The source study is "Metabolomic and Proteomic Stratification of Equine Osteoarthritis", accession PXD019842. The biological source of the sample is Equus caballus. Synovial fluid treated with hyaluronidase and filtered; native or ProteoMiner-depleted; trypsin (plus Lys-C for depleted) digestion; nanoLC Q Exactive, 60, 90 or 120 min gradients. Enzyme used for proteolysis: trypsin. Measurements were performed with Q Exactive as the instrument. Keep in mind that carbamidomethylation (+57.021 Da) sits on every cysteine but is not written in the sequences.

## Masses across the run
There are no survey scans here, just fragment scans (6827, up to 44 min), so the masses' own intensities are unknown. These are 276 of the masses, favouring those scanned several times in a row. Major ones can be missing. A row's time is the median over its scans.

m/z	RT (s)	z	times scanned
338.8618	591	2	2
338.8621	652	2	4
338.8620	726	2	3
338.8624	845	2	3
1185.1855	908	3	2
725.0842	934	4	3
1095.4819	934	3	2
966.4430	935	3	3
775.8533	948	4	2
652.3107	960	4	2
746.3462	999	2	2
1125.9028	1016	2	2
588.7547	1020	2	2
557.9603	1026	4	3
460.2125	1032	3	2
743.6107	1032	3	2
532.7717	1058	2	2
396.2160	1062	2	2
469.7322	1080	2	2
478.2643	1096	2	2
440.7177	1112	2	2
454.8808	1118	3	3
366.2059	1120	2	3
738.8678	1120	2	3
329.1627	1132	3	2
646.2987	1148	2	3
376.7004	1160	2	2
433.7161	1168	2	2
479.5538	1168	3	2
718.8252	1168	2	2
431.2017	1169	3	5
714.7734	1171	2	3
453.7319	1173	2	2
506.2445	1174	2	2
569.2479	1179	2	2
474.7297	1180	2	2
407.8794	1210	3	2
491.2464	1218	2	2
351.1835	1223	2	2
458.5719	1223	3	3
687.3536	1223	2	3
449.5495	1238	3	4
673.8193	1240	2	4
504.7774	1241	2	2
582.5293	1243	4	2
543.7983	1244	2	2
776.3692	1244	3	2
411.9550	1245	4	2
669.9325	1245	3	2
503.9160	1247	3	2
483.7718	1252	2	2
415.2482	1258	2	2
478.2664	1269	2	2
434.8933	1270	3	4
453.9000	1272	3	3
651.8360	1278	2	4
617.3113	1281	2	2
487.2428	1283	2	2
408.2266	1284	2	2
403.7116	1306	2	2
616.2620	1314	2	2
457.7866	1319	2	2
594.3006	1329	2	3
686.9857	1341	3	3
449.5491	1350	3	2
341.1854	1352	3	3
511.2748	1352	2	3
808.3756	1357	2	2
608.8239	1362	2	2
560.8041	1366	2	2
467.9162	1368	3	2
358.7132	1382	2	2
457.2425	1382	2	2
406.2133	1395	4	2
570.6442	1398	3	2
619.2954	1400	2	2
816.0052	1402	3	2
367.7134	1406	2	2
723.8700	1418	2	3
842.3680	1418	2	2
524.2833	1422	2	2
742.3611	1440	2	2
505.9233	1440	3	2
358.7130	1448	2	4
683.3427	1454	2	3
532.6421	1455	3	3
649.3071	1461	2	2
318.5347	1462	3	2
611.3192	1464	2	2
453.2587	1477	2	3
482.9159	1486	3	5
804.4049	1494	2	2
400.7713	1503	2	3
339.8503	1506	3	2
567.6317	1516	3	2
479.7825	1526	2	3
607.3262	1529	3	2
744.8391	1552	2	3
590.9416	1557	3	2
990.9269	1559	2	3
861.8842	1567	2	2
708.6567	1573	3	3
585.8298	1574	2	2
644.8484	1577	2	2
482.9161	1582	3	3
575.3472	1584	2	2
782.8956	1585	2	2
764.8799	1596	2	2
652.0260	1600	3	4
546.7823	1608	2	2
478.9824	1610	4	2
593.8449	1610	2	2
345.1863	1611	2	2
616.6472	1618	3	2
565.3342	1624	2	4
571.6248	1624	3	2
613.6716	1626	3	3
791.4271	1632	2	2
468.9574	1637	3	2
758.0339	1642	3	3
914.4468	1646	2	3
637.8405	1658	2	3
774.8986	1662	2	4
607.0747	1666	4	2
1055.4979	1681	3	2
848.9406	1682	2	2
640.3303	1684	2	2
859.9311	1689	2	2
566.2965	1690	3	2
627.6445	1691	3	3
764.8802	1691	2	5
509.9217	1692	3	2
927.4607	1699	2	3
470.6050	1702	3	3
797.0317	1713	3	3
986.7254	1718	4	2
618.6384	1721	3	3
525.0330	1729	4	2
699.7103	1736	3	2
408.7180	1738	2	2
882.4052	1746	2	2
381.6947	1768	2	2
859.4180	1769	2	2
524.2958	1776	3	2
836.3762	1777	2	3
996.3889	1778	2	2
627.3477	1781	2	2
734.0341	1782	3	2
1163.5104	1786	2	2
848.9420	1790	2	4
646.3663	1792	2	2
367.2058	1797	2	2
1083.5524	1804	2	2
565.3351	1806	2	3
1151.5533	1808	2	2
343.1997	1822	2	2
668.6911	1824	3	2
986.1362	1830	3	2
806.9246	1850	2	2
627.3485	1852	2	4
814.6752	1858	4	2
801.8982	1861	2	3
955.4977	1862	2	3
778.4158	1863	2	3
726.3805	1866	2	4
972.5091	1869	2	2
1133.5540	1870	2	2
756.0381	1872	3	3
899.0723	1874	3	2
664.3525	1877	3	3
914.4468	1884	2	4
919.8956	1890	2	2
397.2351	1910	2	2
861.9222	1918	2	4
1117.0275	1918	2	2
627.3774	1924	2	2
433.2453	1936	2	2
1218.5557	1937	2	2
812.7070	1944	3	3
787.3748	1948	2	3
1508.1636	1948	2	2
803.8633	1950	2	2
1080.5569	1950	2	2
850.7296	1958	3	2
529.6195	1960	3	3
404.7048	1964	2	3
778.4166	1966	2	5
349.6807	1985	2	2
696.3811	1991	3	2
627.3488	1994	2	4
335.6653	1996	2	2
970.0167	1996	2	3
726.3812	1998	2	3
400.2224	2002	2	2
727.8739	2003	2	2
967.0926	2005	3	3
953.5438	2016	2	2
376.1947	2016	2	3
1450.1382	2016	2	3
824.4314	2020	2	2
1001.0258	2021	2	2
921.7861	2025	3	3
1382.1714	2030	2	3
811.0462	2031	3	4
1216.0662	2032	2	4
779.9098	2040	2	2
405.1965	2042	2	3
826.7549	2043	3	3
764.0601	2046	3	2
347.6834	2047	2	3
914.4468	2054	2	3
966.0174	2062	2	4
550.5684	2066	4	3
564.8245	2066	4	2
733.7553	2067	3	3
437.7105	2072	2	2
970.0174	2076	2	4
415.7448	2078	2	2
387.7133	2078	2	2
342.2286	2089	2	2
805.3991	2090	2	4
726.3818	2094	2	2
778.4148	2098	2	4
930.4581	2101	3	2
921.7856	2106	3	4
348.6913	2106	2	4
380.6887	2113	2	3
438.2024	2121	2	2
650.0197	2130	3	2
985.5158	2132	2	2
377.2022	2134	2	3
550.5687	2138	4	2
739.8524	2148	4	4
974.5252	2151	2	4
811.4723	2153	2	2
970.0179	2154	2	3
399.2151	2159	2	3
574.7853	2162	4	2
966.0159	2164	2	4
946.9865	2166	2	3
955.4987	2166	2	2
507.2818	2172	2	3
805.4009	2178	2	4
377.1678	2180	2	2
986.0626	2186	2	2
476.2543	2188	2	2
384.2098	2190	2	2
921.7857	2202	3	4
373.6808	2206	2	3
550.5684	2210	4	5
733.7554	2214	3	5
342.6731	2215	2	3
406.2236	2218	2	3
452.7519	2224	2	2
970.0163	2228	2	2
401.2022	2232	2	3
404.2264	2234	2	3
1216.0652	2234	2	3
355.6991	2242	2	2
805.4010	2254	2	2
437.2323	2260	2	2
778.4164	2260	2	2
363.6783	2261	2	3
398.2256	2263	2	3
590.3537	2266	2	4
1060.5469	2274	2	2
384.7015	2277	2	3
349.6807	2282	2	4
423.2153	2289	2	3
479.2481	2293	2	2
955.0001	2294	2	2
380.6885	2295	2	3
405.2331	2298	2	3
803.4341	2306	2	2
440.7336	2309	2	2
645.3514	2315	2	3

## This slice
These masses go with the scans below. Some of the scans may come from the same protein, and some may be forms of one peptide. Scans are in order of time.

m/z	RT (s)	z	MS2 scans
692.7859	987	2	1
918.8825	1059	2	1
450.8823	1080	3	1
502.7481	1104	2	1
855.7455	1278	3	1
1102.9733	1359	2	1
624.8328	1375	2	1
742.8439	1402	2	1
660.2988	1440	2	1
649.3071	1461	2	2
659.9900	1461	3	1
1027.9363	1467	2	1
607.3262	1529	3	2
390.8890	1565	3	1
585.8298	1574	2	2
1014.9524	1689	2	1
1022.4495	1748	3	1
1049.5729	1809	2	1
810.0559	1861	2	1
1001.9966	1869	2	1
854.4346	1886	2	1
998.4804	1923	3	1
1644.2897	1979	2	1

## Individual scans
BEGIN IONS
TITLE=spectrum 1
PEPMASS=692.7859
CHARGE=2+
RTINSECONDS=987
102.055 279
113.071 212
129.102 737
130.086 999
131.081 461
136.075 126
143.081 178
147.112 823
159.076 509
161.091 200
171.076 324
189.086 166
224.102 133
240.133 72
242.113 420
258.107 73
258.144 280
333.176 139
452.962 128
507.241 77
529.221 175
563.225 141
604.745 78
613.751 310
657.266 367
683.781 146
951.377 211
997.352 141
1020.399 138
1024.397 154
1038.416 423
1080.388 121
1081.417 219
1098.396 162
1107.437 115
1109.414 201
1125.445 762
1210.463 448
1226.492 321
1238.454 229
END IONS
Suggested sequence: unassigned

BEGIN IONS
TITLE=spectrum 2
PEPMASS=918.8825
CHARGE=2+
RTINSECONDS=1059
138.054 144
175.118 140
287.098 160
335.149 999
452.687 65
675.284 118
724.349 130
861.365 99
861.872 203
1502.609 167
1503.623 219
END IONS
Suggested sequence: DGNVTCERETPGADCR
Confidence: 90%
Could also be: n/a
Source protein: Fascin (FSCN1, A0A3Q2HA81)
Fragment ions: 175.118 -> y1, 287.098 -> b3, 335.149 -> y2, 675.284 -> y6, 861.365 -> y15 2+, 861.872 -> y15 2+ M+1, 1502.609 -> b14, 1503.623 -> b14 M+1

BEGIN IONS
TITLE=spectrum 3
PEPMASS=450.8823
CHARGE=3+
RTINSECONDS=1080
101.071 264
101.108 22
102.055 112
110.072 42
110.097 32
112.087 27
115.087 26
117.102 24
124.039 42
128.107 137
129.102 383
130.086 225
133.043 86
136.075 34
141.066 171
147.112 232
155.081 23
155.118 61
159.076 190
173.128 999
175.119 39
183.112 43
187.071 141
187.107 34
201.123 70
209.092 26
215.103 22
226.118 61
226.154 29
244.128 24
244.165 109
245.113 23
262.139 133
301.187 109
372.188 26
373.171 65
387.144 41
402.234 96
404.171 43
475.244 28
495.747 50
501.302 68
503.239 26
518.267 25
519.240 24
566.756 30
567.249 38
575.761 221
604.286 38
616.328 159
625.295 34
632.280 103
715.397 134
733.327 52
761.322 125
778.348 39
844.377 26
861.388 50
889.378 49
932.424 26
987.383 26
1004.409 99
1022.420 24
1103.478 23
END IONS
Suggested sequence: TVCSRVEEQDK
Confidence: 99%
Could also be: n/a
Source protein: Collagen alpha-1(XIV) chain (COL14A1, A0A9L0RD15)
Fragment ions: 101.071 -> immonium Q, 101.108 -> immonium K, 102.055 -> immonium E, 112.087 -> immonium R-NH3, 129.102 -> y1-H2O, 130.086 -> y1-NH3, 133.043 -> immonium C(cam), 147.112 -> y1, 173.128 -> a2, 183.112 -> b2-H2O, 201.123 -> b2, 244.128 -> y2-H2O, 245.113 -> y2-NH3, 262.139 -> y2, 372.188 -> y3-H2O, 373.171 -> y3-NH3, 404.171 -> int CSR, 495.747 -> y8 2+, 503.239 -> int VCSR, 519.240 -> y4, 566.756 -> y9-H2O 2+, 567.249 -> y9-NH3 2+, 575.761 -> y9 2+, 604.286 -> b5, 625.295 -> y10 2+

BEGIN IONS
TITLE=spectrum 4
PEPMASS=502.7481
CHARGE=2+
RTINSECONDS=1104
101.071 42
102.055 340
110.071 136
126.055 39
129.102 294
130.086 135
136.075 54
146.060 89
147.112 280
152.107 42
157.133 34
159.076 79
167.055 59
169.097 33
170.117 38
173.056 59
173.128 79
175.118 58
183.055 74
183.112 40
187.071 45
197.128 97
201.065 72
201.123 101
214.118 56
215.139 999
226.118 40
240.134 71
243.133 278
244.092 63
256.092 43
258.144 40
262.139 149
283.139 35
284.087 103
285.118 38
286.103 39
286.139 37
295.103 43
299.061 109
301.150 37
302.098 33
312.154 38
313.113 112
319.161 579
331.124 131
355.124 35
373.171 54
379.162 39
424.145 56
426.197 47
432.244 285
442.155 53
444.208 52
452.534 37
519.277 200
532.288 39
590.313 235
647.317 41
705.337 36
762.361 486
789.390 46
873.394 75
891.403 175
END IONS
Suggested sequence: LEGDASLGDK
Confidence: 99%
Could also be: n/a
Source protein: AHNAK nucleoprotein 2 (A0A5F5PN84)
Fragment ions: 102.055 -> immonium E, 129.102 -> y1-H2O, 130.086 -> y1-NH3, 147.112 -> y1, 159.076 -> int AS, 173.056 -> int GD, 173.128 -> int SL-CO, 183.112 -> int SL-H2O, 187.071 -> int EG, 201.123 -> int SL, 215.139 -> a2, 240.134 -> int SLG-H2O, 243.133 -> b2, 244.092 -> int GDA, 258.144 -> int SLG, 262.139 -> y2, 284.087 -> int EGD-H2O, 286.139 -> int LGD, 301.150 -> y3-H2O, 302.098 -> int EGD, 319.161 -> y3, 331.124 -> int GDAS, 373.171 -> y8-NH3 2+, 432.244 -> y4, 519.277 -> y5, 590.313 -> y6, 705.337 -> y7, 762.361 -> y8, 873.394 -> y9-H2O, 891.403 -> y9

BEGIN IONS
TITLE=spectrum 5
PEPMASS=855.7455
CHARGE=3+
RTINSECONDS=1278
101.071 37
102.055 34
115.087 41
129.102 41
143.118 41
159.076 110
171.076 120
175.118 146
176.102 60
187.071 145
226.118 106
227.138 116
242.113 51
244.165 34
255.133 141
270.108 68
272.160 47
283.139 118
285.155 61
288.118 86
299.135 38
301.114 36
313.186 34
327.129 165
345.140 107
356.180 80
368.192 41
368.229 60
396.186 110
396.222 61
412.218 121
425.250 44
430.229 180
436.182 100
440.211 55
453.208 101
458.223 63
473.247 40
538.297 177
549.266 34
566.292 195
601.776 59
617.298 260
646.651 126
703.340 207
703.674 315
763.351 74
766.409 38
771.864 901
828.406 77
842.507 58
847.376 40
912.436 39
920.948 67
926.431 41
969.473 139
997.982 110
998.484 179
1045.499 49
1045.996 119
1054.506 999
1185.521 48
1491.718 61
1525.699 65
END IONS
Suggested sequence: GETGLP[Oxidation]GPQGIP[Oxidation]GAVGSP[Oxidation]GRDGSP[Oxidation]GQR
Confidence: 75%
Could also be: n/a
Source protein: Collagen alpha-1(XIV) chain (COL14A1, A0A9L0RD15), if the peptide is right
Fragment ions: 101.071 -> immonium Q, 102.055 -> immonium E, 159.076 -> a2, 171.076 -> int P[Oxidation]G, 175.118 -> y1, 187.071 -> b2, 226.118 -> int PQ, 227.138 -> int LP[Oxidation], 242.113 -> int P[Oxidation]GA, 270.108 -> b3-H2O, 272.160 -> int TGL, 283.139 -> int GPQ, 285.155 -> int GAVG, 288.118 -> b3, 299.135 -> int P[Oxidation]GQ, 327.129 -> b4-H2O, 345.140 -> b4, 396.186 -> int P[Oxidation]GPQ, 396.222 -> int PQGI, 412.218 -> int QGIP[Oxidation], 430.229 -> a5, 440.211 -> b5-H2O, 453.208 -> int P[Oxidation]GPQG, 458.223 -> b5, 473.247 -> y4, 566.292 -> int P[Oxidation]GPQGI, 601.776 -> y12 2+, 617.298 -> y6, 763.351 -> y16-NH3 2+, 771.864 -> y16 2+, 828.406 -> y17 2+, 912.436 -> y19-NH3 2+, 920.948 -> y19 2+, 969.473 -> y20 2+, 997.982 -> y21 2+, 998.484 -> y21 2+ M+1, 1045.499 -> y22-H2O 2+, 1045.996 -> y22-NH3 2+, 1054.506 -> y22 2+, 1185.521 -> y12-NH3, 1525.699 -> y16-NH3

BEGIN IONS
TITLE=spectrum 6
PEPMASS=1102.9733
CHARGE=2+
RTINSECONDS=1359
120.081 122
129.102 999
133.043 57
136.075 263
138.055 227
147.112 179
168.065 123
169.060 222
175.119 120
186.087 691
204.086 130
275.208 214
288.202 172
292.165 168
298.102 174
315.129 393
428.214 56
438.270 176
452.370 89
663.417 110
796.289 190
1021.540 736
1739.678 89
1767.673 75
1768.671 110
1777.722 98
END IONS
Suggested sequence: GQELCADYSENTFTEYKK with a sodium ion in place of a proton (+21.982 Da) (unlocalised)
Confidence: 40%
Could also be: n/a
Source protein: Vitamin D-binding protein (GC, F6T0P6), if the peptide is right
Fragment ions: 120.081 -> immonium F, 129.102 -> y1-H2O, 133.043 -> immonium C(cam), 136.075 -> immonium Y, 147.112 -> y1, 169.060 -> b2-NH3, 186.087 -> b2, 275.208 -> y2, 292.165 -> int YK, 298.102 -> b3-NH3, 315.129 -> b3, 428.214 -> b4, 438.270 -> y3, 796.289 -> b7, 1739.678 -> a15, 1767.673 -> b15, 1768.671 -> b15 M+1, 1777.722 -> y14

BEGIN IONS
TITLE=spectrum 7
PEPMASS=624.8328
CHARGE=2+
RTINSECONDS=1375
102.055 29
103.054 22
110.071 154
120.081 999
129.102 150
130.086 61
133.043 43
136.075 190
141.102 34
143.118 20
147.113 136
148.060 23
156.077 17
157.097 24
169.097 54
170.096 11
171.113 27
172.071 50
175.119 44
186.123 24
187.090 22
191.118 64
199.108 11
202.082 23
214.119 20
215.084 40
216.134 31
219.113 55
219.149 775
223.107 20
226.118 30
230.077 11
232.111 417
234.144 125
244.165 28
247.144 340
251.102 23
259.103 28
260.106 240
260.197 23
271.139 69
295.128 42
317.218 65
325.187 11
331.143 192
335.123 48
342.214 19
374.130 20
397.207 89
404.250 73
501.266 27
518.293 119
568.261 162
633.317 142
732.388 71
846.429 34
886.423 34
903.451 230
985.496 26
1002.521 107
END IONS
Suggested sequence: VFVGNVDNSGLK
Confidence: 99%
Could also be: n/a
Source protein: Milk fat globule EGF and factor V/VIII domain containing (MFGE8, F7B0S3)
Fragment ions: 120.081 -> immonium F, 129.102 -> y1-H2O, 130.086 -> y1-NH3, 143.118 -> int GL-CO, 147.113 -> y1, 157.097 -> int VG, 171.113 -> int GL, 172.071 -> int GN, 186.123 -> int NV-CO, 202.082 -> int NS, 214.119 -> int NV, 219.149 -> a2, 230.077 -> int DN, 247.144 -> b2, 259.103 -> int NSG, 260.197 -> y2, 271.139 -> int VGN, 317.218 -> y3, 374.130 -> int DNSG, 404.250 -> y4, 501.266 -> y5-NH3, 518.293 -> y5, 633.317 -> y6, 732.388 -> y7, 846.429 -> y8, 886.423 -> y9-NH3, 903.451 -> y9, 985.496 -> y10-NH3, 1002.521 -> y10

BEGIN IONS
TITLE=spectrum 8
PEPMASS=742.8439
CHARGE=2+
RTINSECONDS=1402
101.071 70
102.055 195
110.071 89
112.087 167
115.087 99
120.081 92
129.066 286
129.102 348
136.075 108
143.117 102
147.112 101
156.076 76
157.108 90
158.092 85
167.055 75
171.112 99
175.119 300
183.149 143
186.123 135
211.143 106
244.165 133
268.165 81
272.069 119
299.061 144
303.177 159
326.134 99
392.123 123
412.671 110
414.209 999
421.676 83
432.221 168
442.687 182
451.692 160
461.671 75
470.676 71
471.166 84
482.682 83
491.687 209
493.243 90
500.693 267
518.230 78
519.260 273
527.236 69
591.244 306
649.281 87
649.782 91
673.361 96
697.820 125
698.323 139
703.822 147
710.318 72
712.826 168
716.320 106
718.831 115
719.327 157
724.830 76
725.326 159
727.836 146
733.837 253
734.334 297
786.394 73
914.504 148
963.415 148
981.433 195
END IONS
Suggested sequence: no reliable match

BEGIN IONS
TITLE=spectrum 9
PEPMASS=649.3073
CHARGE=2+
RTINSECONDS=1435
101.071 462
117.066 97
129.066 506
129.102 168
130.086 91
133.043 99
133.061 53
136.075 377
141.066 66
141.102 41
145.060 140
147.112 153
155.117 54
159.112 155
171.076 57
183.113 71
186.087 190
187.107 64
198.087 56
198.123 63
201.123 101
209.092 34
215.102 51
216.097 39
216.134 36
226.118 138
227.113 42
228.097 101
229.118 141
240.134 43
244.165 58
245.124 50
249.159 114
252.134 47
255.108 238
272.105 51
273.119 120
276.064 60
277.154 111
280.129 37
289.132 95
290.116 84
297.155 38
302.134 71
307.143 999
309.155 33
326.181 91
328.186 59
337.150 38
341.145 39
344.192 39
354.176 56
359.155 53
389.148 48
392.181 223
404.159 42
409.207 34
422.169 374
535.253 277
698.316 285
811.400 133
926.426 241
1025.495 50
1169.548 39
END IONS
Suggested sequence: GAGSVDLYLDCK
Confidence: 99%
Could also be: n/a
Source protein: Thrombospondin-4 (THBS4, F7E0P3)
Fragment ions: 101.071 -> a2, 117.066 -> int GS-CO, 129.066 -> b2, 129.102 -> y1-H2O, 130.086 -> y1-NH3, 133.043 -> immonium C(cam), 136.075 -> immonium Y, 145.060 -> int GS, 147.112 -> y1, 159.112 -> int SV-CO, 186.087 -> b3, 187.107 -> int SV, 198.087 -> int AGS-H2O, 201.123 -> int DL-CO, 215.102 -> int VD, 216.097 -> int AGS, 229.118 -> int DL, 245.124 -> a4, 249.159 -> int LY-CO, 255.108 -> b4-H2O, 273.119 -> b4, 276.064 -> int DC, 277.154 -> int LY, 289.132 -> y2-H2O, 290.116 -> y2-NH3, 302.134 -> int SVD, 307.143 -> y2, 328.186 -> int VDL, 354.176 -> b5-H2O, 359.155 -> int GSVD, 389.148 -> int LDC, 392.181 -> int DLY, 404.159 -> y3-H2O, 422.169 -> y3, 535.253 -> y4, 698.316 -> y5, 811.400 -> y6, 926.426 -> y7, 1025.495 -> y8, 1169.548 -> y10

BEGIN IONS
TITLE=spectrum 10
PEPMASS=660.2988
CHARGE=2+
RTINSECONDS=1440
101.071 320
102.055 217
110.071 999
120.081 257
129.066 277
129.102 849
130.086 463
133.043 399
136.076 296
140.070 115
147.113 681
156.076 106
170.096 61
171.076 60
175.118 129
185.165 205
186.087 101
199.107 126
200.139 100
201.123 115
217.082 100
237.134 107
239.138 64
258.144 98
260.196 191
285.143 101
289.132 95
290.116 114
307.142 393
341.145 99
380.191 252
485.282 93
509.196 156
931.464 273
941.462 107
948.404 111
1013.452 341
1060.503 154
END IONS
Relative to scan 9, this peptide measures about 21.98 Da heavier. Recurring here: that scan's b2, b3, y1 and y2. Shifted by that mass: scan 9's y7 to 948.404.
Suggested sequence: GAGSVDLYLDCK + a sodium ion in place of a proton (+21.982 Da) (site open)
Confidence: 90%
Could also be: n/a
Source protein: Thrombospondin-4 (THBS4, F7E0P3)
Fragment ions: 101.071 -> a2, 129.066 -> b2, 129.102 -> y1-H2O, 130.086 -> y1-NH3, 133.043 -> immonium C(cam), 136.076 -> immonium Y, 147.113 -> y1, 186.087 -> b3, 289.132 -> y2-H2O, 290.116 -> y2-NH3, 307.142 -> y2, 509.196 -> b6, 948.404 -> y7, 1013.452 -> b10

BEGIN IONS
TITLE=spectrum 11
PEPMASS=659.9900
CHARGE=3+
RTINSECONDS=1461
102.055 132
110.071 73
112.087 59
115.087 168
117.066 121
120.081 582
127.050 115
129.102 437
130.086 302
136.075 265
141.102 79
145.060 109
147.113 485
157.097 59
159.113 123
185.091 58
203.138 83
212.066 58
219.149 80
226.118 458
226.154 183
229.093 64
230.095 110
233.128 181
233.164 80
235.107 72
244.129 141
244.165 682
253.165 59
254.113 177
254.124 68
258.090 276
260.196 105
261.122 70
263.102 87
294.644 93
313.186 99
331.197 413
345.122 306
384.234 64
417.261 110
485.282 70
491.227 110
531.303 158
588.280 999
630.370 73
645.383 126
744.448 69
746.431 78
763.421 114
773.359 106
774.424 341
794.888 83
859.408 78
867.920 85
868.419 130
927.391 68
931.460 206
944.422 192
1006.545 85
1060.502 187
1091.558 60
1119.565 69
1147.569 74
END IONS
Suggested sequence: GSVFLRNPYGNNAPCSPK
Confidence: 99%
Could also be: n/a
Source protein: C4a anaphylatoxin (LOC100059239, A0A9L0R7H5)
Fragment ions: 112.087 -> immonium R-NH3, 117.066 -> a2, 120.081 -> immonium F, 127.050 -> b2-H2O, 129.102 -> y1-H2O, 130.086 -> y1-NH3, 136.075 -> immonium Y, 145.060 -> b2, 147.113 -> y1, 157.097 -> y3-H2O 2+, 185.091 -> int SP, 226.118 -> b3-H2O, 226.154 -> y2-H2O, 229.093 -> int NN, 230.095 -> int PC-CO, 233.128 -> int PY-CO, 244.129 -> b3, 244.165 -> y2, 258.090 -> int PC, 261.122 -> int PY, 294.644 -> y5 2+, 313.186 -> y3-H2O, 331.197 -> y3, 345.122 -> int PCS, 417.261 -> int FLR, 491.227 -> y4, 531.303 -> int FLRN, 588.280 -> y5, 746.431 -> a7, 773.359 -> y7, 774.424 -> b7, 927.391 -> y9-NH3, 944.422 -> y9, 1091.558 -> b10
Likely interfering peptide: NRLTPYADELK/2 at m/z 660.35, with 260.196 -> y2, 384.234 -> b3, 485.282 -> b4, 931.460 -> b8, 1060.502 -> b9

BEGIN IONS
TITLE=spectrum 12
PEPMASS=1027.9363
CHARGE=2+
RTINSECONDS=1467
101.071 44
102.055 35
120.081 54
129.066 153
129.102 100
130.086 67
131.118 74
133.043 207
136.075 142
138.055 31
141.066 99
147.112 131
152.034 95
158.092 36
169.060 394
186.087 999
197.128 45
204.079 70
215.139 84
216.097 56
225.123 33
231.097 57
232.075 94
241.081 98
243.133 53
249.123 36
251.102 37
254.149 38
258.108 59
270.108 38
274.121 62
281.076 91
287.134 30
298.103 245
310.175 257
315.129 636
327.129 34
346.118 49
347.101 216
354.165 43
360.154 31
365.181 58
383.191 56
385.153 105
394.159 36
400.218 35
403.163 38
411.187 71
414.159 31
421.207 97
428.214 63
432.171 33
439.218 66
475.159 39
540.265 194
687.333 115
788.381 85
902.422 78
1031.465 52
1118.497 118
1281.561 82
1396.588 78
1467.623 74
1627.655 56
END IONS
Suggested sequence: GQELCADYSENTFTEYK
Confidence: 99%
Could also be: n/a
Source protein: Vitamin D-binding protein (GC, F6T0P6)
Fragment ions: 101.071 -> immonium Q, 102.055 -> immonium E, 120.081 -> immonium F, 129.102 -> y1-H2O, 130.086 -> y1-NH3, 133.043 -> immonium C(cam), 136.075 -> immonium Y, 147.112 -> y1, 158.092 -> a2, 169.060 -> b2-NH3, 186.087 -> b2, 204.079 -> int CA-CO, 215.139 -> int EL-CO, 216.097 -> int NT, 225.123 -> int EL-H2O, 231.097 -> int TE, 232.075 -> int CA, 243.133 -> int EL, 249.123 -> int TF, 251.102 -> int YS, 258.108 -> int QE, 274.121 -> int LC, 287.134 -> a3, 298.103 -> b3-NH3, 310.175 -> y2, 315.129 -> b3, 347.101 -> int CAD, 385.153 -> int ELC-H2O, 394.159 -> int TEY, 400.218 -> a4, 403.163 -> int ELC, 411.187 -> b4-NH3, 421.207 -> y3-H2O, 428.214 -> b4, 432.171 -> int SENT, 439.218 -> y3, 540.265 -> y4, 687.333 -> y5, 788.381 -> y6, 902.422 -> y7, 1031.465 -> y8, 1118.497 -> y9, 1281.561 -> y10, 1396.588 -> y11, 1467.623 -> y12, 1627.655 -> y13

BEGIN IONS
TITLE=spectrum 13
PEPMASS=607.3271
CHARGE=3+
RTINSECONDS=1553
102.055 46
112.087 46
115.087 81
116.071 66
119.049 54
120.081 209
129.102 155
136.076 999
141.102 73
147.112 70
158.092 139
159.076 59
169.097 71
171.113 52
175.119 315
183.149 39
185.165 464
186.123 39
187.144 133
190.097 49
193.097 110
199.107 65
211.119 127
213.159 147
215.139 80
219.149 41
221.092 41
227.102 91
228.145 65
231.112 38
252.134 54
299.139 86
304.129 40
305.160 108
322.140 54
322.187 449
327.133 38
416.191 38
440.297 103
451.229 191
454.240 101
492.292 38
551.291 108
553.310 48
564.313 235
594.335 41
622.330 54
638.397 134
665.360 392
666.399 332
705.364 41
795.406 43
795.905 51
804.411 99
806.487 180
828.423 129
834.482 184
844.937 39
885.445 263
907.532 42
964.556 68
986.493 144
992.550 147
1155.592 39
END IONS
Suggested sequence: LVARPEPATGYTLEFR
Confidence: 99%
Could also be: n/a
Source protein: Fascin (FSCN1, A0A3Q2HA81)
Fragment ions: 102.055 -> immonium E, 112.087 -> immonium R-NH3, 120.081 -> immonium F, 136.076 -> immonium Y, 141.102 -> int PA-CO, 158.092 -> y1-NH3, 159.076 -> int TG, 169.097 -> int PA, 171.113 -> int VA, 175.119 -> y1, 185.165 -> a2, 187.144 -> int TL-CO, 193.097 -> int GY-CO, 199.107 -> int PE-CO, 213.159 -> b2, 215.139 -> int TL, 221.092 -> int GY, 227.102 -> int PE, 228.145 -> int AR, 304.129 -> int TGY-H2O, 305.160 -> y2-NH3, 322.140 -> int TGY, 322.187 -> y2, 440.297 -> b4, 451.229 -> y3, 454.240 -> int ARPE, 564.313 -> y4, 638.397 -> a6, 665.360 -> y5, 666.399 -> b6, 795.406 -> y14-H2O 2+, 795.905 -> y14-NH3 2+, 804.411 -> y14 2+, 806.487 -> a8, 828.423 -> y6, 834.482 -> b8, 844.937 -> y15-H2O 2+, 885.445 -> y7, 964.556 -> a10, 986.493 -> y8, 992.550 -> b10

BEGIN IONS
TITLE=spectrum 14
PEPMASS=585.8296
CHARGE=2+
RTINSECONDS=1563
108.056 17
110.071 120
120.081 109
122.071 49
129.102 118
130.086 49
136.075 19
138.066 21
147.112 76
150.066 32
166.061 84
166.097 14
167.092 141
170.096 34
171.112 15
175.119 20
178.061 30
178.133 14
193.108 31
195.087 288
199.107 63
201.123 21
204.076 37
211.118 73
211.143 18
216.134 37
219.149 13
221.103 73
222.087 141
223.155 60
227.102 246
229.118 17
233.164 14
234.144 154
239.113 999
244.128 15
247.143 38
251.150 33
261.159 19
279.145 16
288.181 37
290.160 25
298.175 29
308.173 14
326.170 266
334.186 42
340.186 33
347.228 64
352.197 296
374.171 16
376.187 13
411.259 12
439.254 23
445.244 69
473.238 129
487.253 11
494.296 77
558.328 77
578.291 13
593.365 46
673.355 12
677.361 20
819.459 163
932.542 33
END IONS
Suggested sequence: THIPEVFLSK
Confidence: 99%
Could also be: n/a
Source protein: Vitamin D-binding protein (GC, F6T0P6)
Fragment ions: 110.071 -> immonium H, 120.081 -> immonium F, 129.102 -> y1-H2O, 130.086 -> y1-NH3, 147.112 -> y1, 199.107 -> int PE-CO, 201.123 -> int LS, 211.118 -> a2, 211.143 -> int IP, 216.134 -> y2-H2O, 219.149 -> int VF-CO, 221.103 -> b2-H2O, 223.155 -> int HI-CO, 227.102 -> int PE, 229.118 -> int EV, 233.164 -> int FL-CO, 234.144 -> y2, 239.113 -> b2, 247.143 -> int VF, 251.150 -> int HI, 261.159 -> int FL, 288.181 -> y5-H2O 2+, 326.170 -> int PEV, 334.186 -> b3-H2O, 340.186 -> int IPE, 347.228 -> y3, 352.197 -> b3, 376.187 -> int EVF, 439.254 -> int IPEV, 473.238 -> int PEVF, 494.296 -> y4, 578.291 -> b5, 593.365 -> y5, 673.355 -> int PEVFLS, 677.361 -> b6, 819.459 -> y7, 932.542 -> y8

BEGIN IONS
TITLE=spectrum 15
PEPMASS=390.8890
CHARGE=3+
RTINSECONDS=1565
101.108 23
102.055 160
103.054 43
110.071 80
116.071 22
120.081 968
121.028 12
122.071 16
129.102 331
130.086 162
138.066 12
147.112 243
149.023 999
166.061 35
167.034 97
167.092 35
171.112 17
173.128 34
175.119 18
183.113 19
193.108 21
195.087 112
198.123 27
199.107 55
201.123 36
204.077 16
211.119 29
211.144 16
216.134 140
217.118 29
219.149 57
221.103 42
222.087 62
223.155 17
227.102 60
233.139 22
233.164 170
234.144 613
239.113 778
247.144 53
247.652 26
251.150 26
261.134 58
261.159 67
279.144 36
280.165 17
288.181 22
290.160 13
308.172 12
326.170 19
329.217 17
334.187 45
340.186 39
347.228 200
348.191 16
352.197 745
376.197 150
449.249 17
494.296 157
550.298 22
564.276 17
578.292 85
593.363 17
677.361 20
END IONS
Same neutral mass as scan 14, at another charge and at about the same time. Shared peaks include that scan's b3, b5, b6, y1, y2, y3, y4 and y5.
Suggested sequence: THIPEVFLSK
Confidence: 99%
Could also be: n/a
Source protein: Vitamin D-binding protein (GC, F6T0P6)
Fragment ions: 101.108 -> immonium K, 102.055 -> immonium E, 110.071 -> immonium H, 120.081 -> immonium F, 129.102 -> y1-H2O, 130.086 -> y1-NH3, 147.112 -> y1, 173.128 -> int LS-CO, 183.113 -> int LS-H2O, 199.107 -> int PE-CO, 201.123 -> int LS, 211.119 -> a2, 211.144 -> int IP, 216.134 -> y2-H2O, 217.118 -> y2-NH3, 219.149 -> int VF-CO, 221.103 -> b2-H2O, 223.155 -> int HI-CO, 227.102 -> int PE, 233.164 -> int FL-CO, 234.144 -> y2, 239.113 -> b2, 247.144 -> int VF, 247.652 -> y4 2+, 251.150 -> int HI, 261.159 -> int FL, 288.181 -> y5-H2O 2+, 326.170 -> int PEV, 329.217 -> y3-H2O, 334.187 -> b3-H2O, 340.186 -> int IPE, 347.228 -> y3, 348.191 -> int FLS, 352.197 -> b3, 449.249 -> b4, 494.296 -> y4, 550.298 -> a5, 578.292 -> b5, 593.363 -> y5, 677.361 -> b6

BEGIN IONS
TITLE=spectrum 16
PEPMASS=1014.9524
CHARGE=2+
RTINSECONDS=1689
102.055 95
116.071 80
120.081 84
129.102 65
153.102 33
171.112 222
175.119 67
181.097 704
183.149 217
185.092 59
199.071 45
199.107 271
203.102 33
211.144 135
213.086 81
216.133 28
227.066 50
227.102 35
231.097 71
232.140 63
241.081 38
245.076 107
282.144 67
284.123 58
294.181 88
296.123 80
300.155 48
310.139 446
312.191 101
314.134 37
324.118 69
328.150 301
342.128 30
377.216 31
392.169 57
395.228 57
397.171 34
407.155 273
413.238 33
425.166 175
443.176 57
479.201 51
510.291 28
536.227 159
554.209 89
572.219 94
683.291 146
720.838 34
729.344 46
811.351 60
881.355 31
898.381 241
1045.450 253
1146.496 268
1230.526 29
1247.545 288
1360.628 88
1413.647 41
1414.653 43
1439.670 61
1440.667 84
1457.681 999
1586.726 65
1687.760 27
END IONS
Suggested sequence: EDPTEPLTTFSQFGSCGR
Confidence: 99%
Could also be: n/a
Source protein: Factor VII-activating protease (HABP2, A0A5F5PJC3)
Fragment ions: 102.055 -> a1, 120.081 -> immonium F, 171.112 -> int PT-CO, 175.119 -> y1, 181.097 -> int PT-H2O, 183.149 -> int PL-CO, 185.092 -> int DP-CO, 199.107 -> int PT, 203.102 -> int TT, 211.144 -> int PL, 213.086 -> int DP, 227.066 -> b2-H2O, 227.102 -> int EP, 231.097 -> int TE, 232.140 -> y2, 245.076 -> b2, 294.181 -> int PLT-H2O, 310.139 -> int PTE-H2O, 312.191 -> int PLT, 314.134 -> a3, 324.118 -> b3-H2O, 328.150 -> int PTE, 342.128 -> b3, 392.169 -> y3, 413.238 -> int PLTT, 425.166 -> b4-H2O, 443.176 -> b4, 479.201 -> y4, 536.227 -> y5, 554.209 -> b5-H2O, 572.219 -> b5, 683.291 -> y6, 729.344 -> y13 2+, 811.351 -> y7, 881.355 -> y8-NH3, 898.381 -> y8, 1045.450 -> y9, 1146.496 -> y10, 1230.526 -> y11-NH3, 1247.545 -> y11, 1360.628 -> y12, 1439.670 -> y13-H2O, 1440.667 -> y13-NH3, 1457.681 -> y13, 1586.726 -> y14, 1687.760 -> y15

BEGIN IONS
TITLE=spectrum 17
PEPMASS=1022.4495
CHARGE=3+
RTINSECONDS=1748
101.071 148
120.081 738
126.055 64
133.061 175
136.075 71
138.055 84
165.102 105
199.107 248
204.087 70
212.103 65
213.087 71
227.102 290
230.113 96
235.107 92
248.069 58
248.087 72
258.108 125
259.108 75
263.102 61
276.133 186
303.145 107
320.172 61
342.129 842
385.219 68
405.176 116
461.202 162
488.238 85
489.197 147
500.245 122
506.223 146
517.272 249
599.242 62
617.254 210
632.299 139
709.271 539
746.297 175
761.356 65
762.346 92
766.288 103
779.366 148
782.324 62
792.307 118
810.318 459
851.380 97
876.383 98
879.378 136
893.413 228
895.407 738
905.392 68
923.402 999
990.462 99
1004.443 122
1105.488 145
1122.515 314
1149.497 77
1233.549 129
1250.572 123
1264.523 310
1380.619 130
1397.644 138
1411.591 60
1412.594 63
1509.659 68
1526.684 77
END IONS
Suggested sequence: YRCNDTIPEDFQEFQTQNFDRLDN
Confidence: 99%
Could also be: n/a
Source protein: Thrombospondin-4 (THBS4, F7E0P3)
Fragment ions: 101.071 -> immonium Q, 120.081 -> immonium F, 133.061 -> y1, 136.075 -> immonium Y, 199.107 -> int PE-CO, 212.103 -> int QT-H2O, 227.102 -> int PE, 230.113 -> int QT, 235.107 -> int DF-CO, 248.087 -> y2, 258.108 -> int QE, 263.102 -> int DF, 276.133 -> int FQ, 303.145 -> b2-NH3, 320.172 -> b2, 342.129 -> int PED, 385.219 -> int DRL, 405.176 -> int FQE, 489.197 -> int PEDF, 500.245 -> y4-NH3, 506.223 -> int EFQT, 517.272 -> y4, 617.254 -> int PEDFQ, 632.299 -> y5, 709.271 -> b5, 746.297 -> int PEDFQE, 761.356 -> y6-H2O, 762.346 -> y6-NH3, 779.366 -> y6, 782.324 -> a6, 792.307 -> b6-H2O, 810.318 -> b6, 876.383 -> y7-NH3, 893.413 -> y7, 895.407 -> a7, 905.392 -> b7-H2O, 923.402 -> b7, 1004.443 -> y8-NH3, 1105.488 -> y9-NH3, 1122.515 -> y9, 1149.497 -> b9, 1233.549 -> y10-NH3, 1250.572 -> y10, 1264.523 -> b10, 1380.619 -> y11-NH3, 1397.644 -> y11, 1411.591 -> b11, 1412.594 -> b11 M+1, 1509.659 -> y12-NH3, 1526.684 -> y12

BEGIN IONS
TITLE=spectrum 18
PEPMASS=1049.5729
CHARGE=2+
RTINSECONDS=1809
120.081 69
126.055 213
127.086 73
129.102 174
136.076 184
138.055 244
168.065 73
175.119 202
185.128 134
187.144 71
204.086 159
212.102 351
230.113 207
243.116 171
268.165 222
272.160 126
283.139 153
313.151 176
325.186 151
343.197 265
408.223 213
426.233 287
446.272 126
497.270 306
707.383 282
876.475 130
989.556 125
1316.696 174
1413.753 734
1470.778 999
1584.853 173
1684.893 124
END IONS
Suggested sequence: ASALATIGPPTELITSEVTAR
Confidence: 99%
Could also be: n/a
Source protein: Collagen alpha-1(XIV) chain (COL14A1, A0A9L0RD15)
Fragment ions: 175.119 -> y1, 185.128 -> int AL, 212.102 -> b3-H2O, 230.113 -> b3, 268.165 -> int IGP, 272.160 -> int SAL, 325.186 -> b4-H2O, 343.197 -> b4, 446.272 -> y4, 497.270 -> b6-H2O, 707.383 -> y13 2+, 876.475 -> y8, 989.556 -> y9, 1316.696 -> y12, 1413.753 -> y13, 1470.778 -> y14, 1684.893 -> y16

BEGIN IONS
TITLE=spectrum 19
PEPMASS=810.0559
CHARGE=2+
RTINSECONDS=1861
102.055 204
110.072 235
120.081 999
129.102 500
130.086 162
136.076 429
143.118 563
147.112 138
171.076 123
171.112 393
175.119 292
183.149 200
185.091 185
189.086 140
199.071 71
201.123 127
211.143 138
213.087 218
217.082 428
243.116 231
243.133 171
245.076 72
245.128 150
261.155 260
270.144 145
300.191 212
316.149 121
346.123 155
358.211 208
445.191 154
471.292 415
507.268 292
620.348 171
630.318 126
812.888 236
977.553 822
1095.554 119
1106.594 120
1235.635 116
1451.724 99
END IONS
Suggested sequence: no reliable match

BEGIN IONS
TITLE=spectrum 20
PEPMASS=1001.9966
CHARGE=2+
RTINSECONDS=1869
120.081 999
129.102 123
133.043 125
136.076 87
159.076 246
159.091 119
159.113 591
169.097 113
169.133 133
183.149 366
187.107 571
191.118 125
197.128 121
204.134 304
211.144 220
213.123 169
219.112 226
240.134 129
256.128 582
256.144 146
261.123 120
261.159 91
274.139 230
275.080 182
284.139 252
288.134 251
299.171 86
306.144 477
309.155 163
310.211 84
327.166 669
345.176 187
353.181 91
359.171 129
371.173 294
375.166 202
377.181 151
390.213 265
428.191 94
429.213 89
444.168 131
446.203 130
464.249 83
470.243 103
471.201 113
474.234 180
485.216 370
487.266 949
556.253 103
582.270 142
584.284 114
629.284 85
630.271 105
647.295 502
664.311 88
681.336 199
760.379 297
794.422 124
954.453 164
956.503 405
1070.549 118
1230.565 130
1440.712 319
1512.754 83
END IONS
Suggested sequence: SVSAFAPICNPVLCPWGK
Confidence: 99%
Could also be: n/a
Source protein: S-formylglutathione hydrolase (ESD, F6XS05)
Fragment ions: 120.081 -> immonium F, 129.102 -> y1-H2O, 133.043 -> immonium C(cam), 159.076 -> int SA, 159.091 -> immonium W, 159.113 -> a2, 169.097 -> b2-H2O, 169.133 -> int PV-CO, 183.149 -> int PI-CO, 187.107 -> b2, 191.118 -> int AF-CO, 197.128 -> int PV, 204.134 -> y2, 211.144 -> int PI, 219.112 -> int AF, 256.128 -> b3-H2O, 256.144 -> int PW-CO, 274.139 -> b3, 275.080 -> int CN, 284.139 -> int PW, 288.134 -> int SAF-H2O, 306.144 -> int SAF, 310.211 -> int PVL, 327.166 -> b4-H2O, 345.176 -> b4, 371.173 -> int PIC, 377.181 -> int SAFA, 390.213 -> y3, 444.168 -> int CPW, 470.243 -> y4-NH3, 471.201 -> int CNPV, 474.234 -> b5-H2O, 485.216 -> int PICN, 487.266 -> y4, 582.270 -> int PICNP, 630.271 -> y5-NH3, 647.295 -> y5, 681.336 -> int PICNPV, 760.379 -> y6, 956.503 -> y8, 1070.549 -> y9, 1230.565 -> y10, 1440.712 -> y12

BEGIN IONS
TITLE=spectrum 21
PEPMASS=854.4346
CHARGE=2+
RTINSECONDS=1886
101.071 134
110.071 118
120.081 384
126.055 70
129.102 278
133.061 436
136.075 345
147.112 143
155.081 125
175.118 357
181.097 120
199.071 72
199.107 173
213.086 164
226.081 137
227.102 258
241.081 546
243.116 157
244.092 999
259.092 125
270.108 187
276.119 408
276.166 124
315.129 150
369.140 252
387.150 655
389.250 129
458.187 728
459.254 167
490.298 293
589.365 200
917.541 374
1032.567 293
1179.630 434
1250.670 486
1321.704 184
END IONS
Suggested sequence: [Acetyl]-TDQAAFDTNIVTLTR
Confidence: 99%
Could also be: n/a
Source protein: Fructose-1,6-bisphosphatase 1 (FBP1, A0A3Q2H071)
Fragment ions: 101.071 -> immonium Q, 120.081 -> immonium F, 175.118 -> y1, 241.081 -> b2-H2O, 244.092 -> int DQ, 259.092 -> b2, 276.166 -> y2, 315.129 -> int DQA, 369.140 -> b3-H2O, 387.150 -> b3, 389.250 -> y3, 458.187 -> b4, 490.298 -> y4, 589.365 -> y5, 917.541 -> y8, 1032.567 -> y9, 1179.630 -> y10, 1250.670 -> y11, 1321.704 -> y12

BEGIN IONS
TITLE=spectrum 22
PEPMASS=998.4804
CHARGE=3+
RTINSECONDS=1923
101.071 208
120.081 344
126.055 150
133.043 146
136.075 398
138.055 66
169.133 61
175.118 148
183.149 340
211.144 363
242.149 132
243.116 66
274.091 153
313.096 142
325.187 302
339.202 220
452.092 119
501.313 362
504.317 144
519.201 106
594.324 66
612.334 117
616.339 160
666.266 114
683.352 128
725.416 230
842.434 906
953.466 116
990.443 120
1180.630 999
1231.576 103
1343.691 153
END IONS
Suggested sequence: PLNPNFCFLQCTSAYPLQPEDVNLR
Confidence: 90%
Could also be: n/a
Source protein: N-acetylneuraminate-9-phosphate synthase (NANS, F6YM24)
Fragment ions: 101.071 -> immonium Q, 120.081 -> immonium F, 133.043 -> immonium C(cam), 136.075 -> immonium Y, 175.118 -> y1, 183.149 -> a2, 211.144 -> b2, 242.149 -> int LQ, 325.187 -> b3, 339.202 -> int PLQ, 501.313 -> y4, 519.201 -> int PNFC, 616.339 -> y5, 666.266 -> int PNFCF, 683.352 -> b6, 842.434 -> y7, 953.466 -> y8-NH3, 990.443 -> b8, 1180.630 -> y10, 1343.691 -> y11

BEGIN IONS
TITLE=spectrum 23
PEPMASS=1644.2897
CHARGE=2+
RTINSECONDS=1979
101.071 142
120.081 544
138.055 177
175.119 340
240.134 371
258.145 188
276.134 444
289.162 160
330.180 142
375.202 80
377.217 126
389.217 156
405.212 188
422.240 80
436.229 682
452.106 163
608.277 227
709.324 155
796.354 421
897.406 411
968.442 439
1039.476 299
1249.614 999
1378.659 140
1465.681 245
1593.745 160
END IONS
Suggested sequence: GSLFQVASLQDCFLQQSEPLAATSTGDFNR
Confidence: 99%
Could also be: n/a
Source protein: Thrombospondin-4 (THBS4, F7E0P3)
Fragment ions: 101.071 -> immonium Q, 120.081 -> immonium F, 175.119 -> y1, 240.134 -> b3-H2O, 258.145 -> b3, 276.134 -> int FQ, 289.162 -> y2, 375.202 -> int FQV, 377.217 -> a4, 389.217 -> int LFQ, 405.212 -> b4, 436.229 -> y3, 608.277 -> y5, 709.324 -> y6, 796.354 -> y7, 897.406 -> y8, 968.442 -> y9, 1039.476 -> y10, 1249.614 -> y12, 1378.659 -> y13, 1465.681 -> y14, 1593.745 -> y15

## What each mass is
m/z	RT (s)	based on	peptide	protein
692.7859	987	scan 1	unassigned	-
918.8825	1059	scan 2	DGNVTCERETPGADCR	FSCN1
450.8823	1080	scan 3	TVCSRVEEQDK	COL14A1
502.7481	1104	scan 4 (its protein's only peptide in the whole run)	LEGDASLGDK	AHNAK nucleoprotein 2 (A0A5F5PN84) (rests on one peptide)
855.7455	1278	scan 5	GETGLP[Oxidation]GPQGIP[Oxidation]GAVGSP[Oxidation]GRDGSP[Oxidation]GQR (uncertain)	COL14A1, if the peptide is right
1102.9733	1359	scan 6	GQELCADYSENTFTEYKK plus a sodium ion in place of a proton (+21.982 Da), site not determined (only a guess)	Vitamin D-binding protein (F6T0P6), if the peptide is right
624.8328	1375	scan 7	VFVGNVDNSGLK	MFGE8
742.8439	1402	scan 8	unassigned	-
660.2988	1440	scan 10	GAGSVDLYLDCK and a sodium ion in place of a proton (+21.982 Da), position not fixed by the fragments	THBS4
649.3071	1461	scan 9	GAGSVDLYLDCK	THBS4
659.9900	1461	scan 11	GSVFLRNPYGNNAPCSPK	C4a anaphylatoxin (A0A9L0R7H5)
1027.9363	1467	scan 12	GQELCADYSENTFTEYK	Vitamin D-binding protein (F6T0P6)
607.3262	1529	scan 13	LVARPEPATGYTLEFR	FSCN1
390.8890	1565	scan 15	THIPEVFLSK	Vitamin D-binding protein (F6T0P6)
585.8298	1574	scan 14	THIPEVFLSK	Vitamin D-binding protein (F6T0P6)
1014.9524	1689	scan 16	EDPTEPLTTFSQFGSCGR	HABP2
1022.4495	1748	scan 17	YRCNDTIPEDFQEFQTQNFDRLDN	THBS4
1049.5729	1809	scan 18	ASALATIGPPTELITSEVTAR	COL14A1
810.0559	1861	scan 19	unassigned	-
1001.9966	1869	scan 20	SVSAFAPICNPVLCPWGK	ESD
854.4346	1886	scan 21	[Acetyl]-TDQAAFDTNIVTLTR	FBP1
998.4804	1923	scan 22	PLNPNFCFLQCTSAYPLQPEDVNLR	NANS
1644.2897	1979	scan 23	GSLFQVASLQDCFLQQSEPLAATSTGDFNR	THBS4

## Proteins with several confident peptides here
- Scans 2 and 13: 2 peptides of Fascin (FSCN1, A0A3Q2HA81). These scans cover residues 75-90 and 192-207 of its 483 residues.
- Scans 3 and 18: 2 peptides of Collagen alpha-1(XIV) chain (COL14A1, A0A9L0RD15). These scans cover residues 333-343 and 347-367 of its 1796 residues. Scan 5 may belong here too.
- Scans 9, 10, 17 and 23: 3 peptides of Thrombospondin-4 (THBS4, F7E0P3). These scans cover residues 137-148, 192-221 and 938-961 of its 961 residues.
- Scans 12, 14 and 15: 2 peptides of Vitamin D-binding protein (GC, F6T0P6). These scans cover residues 368-377 and 417-433 of its 488 residues. Scan 6 may belong here too.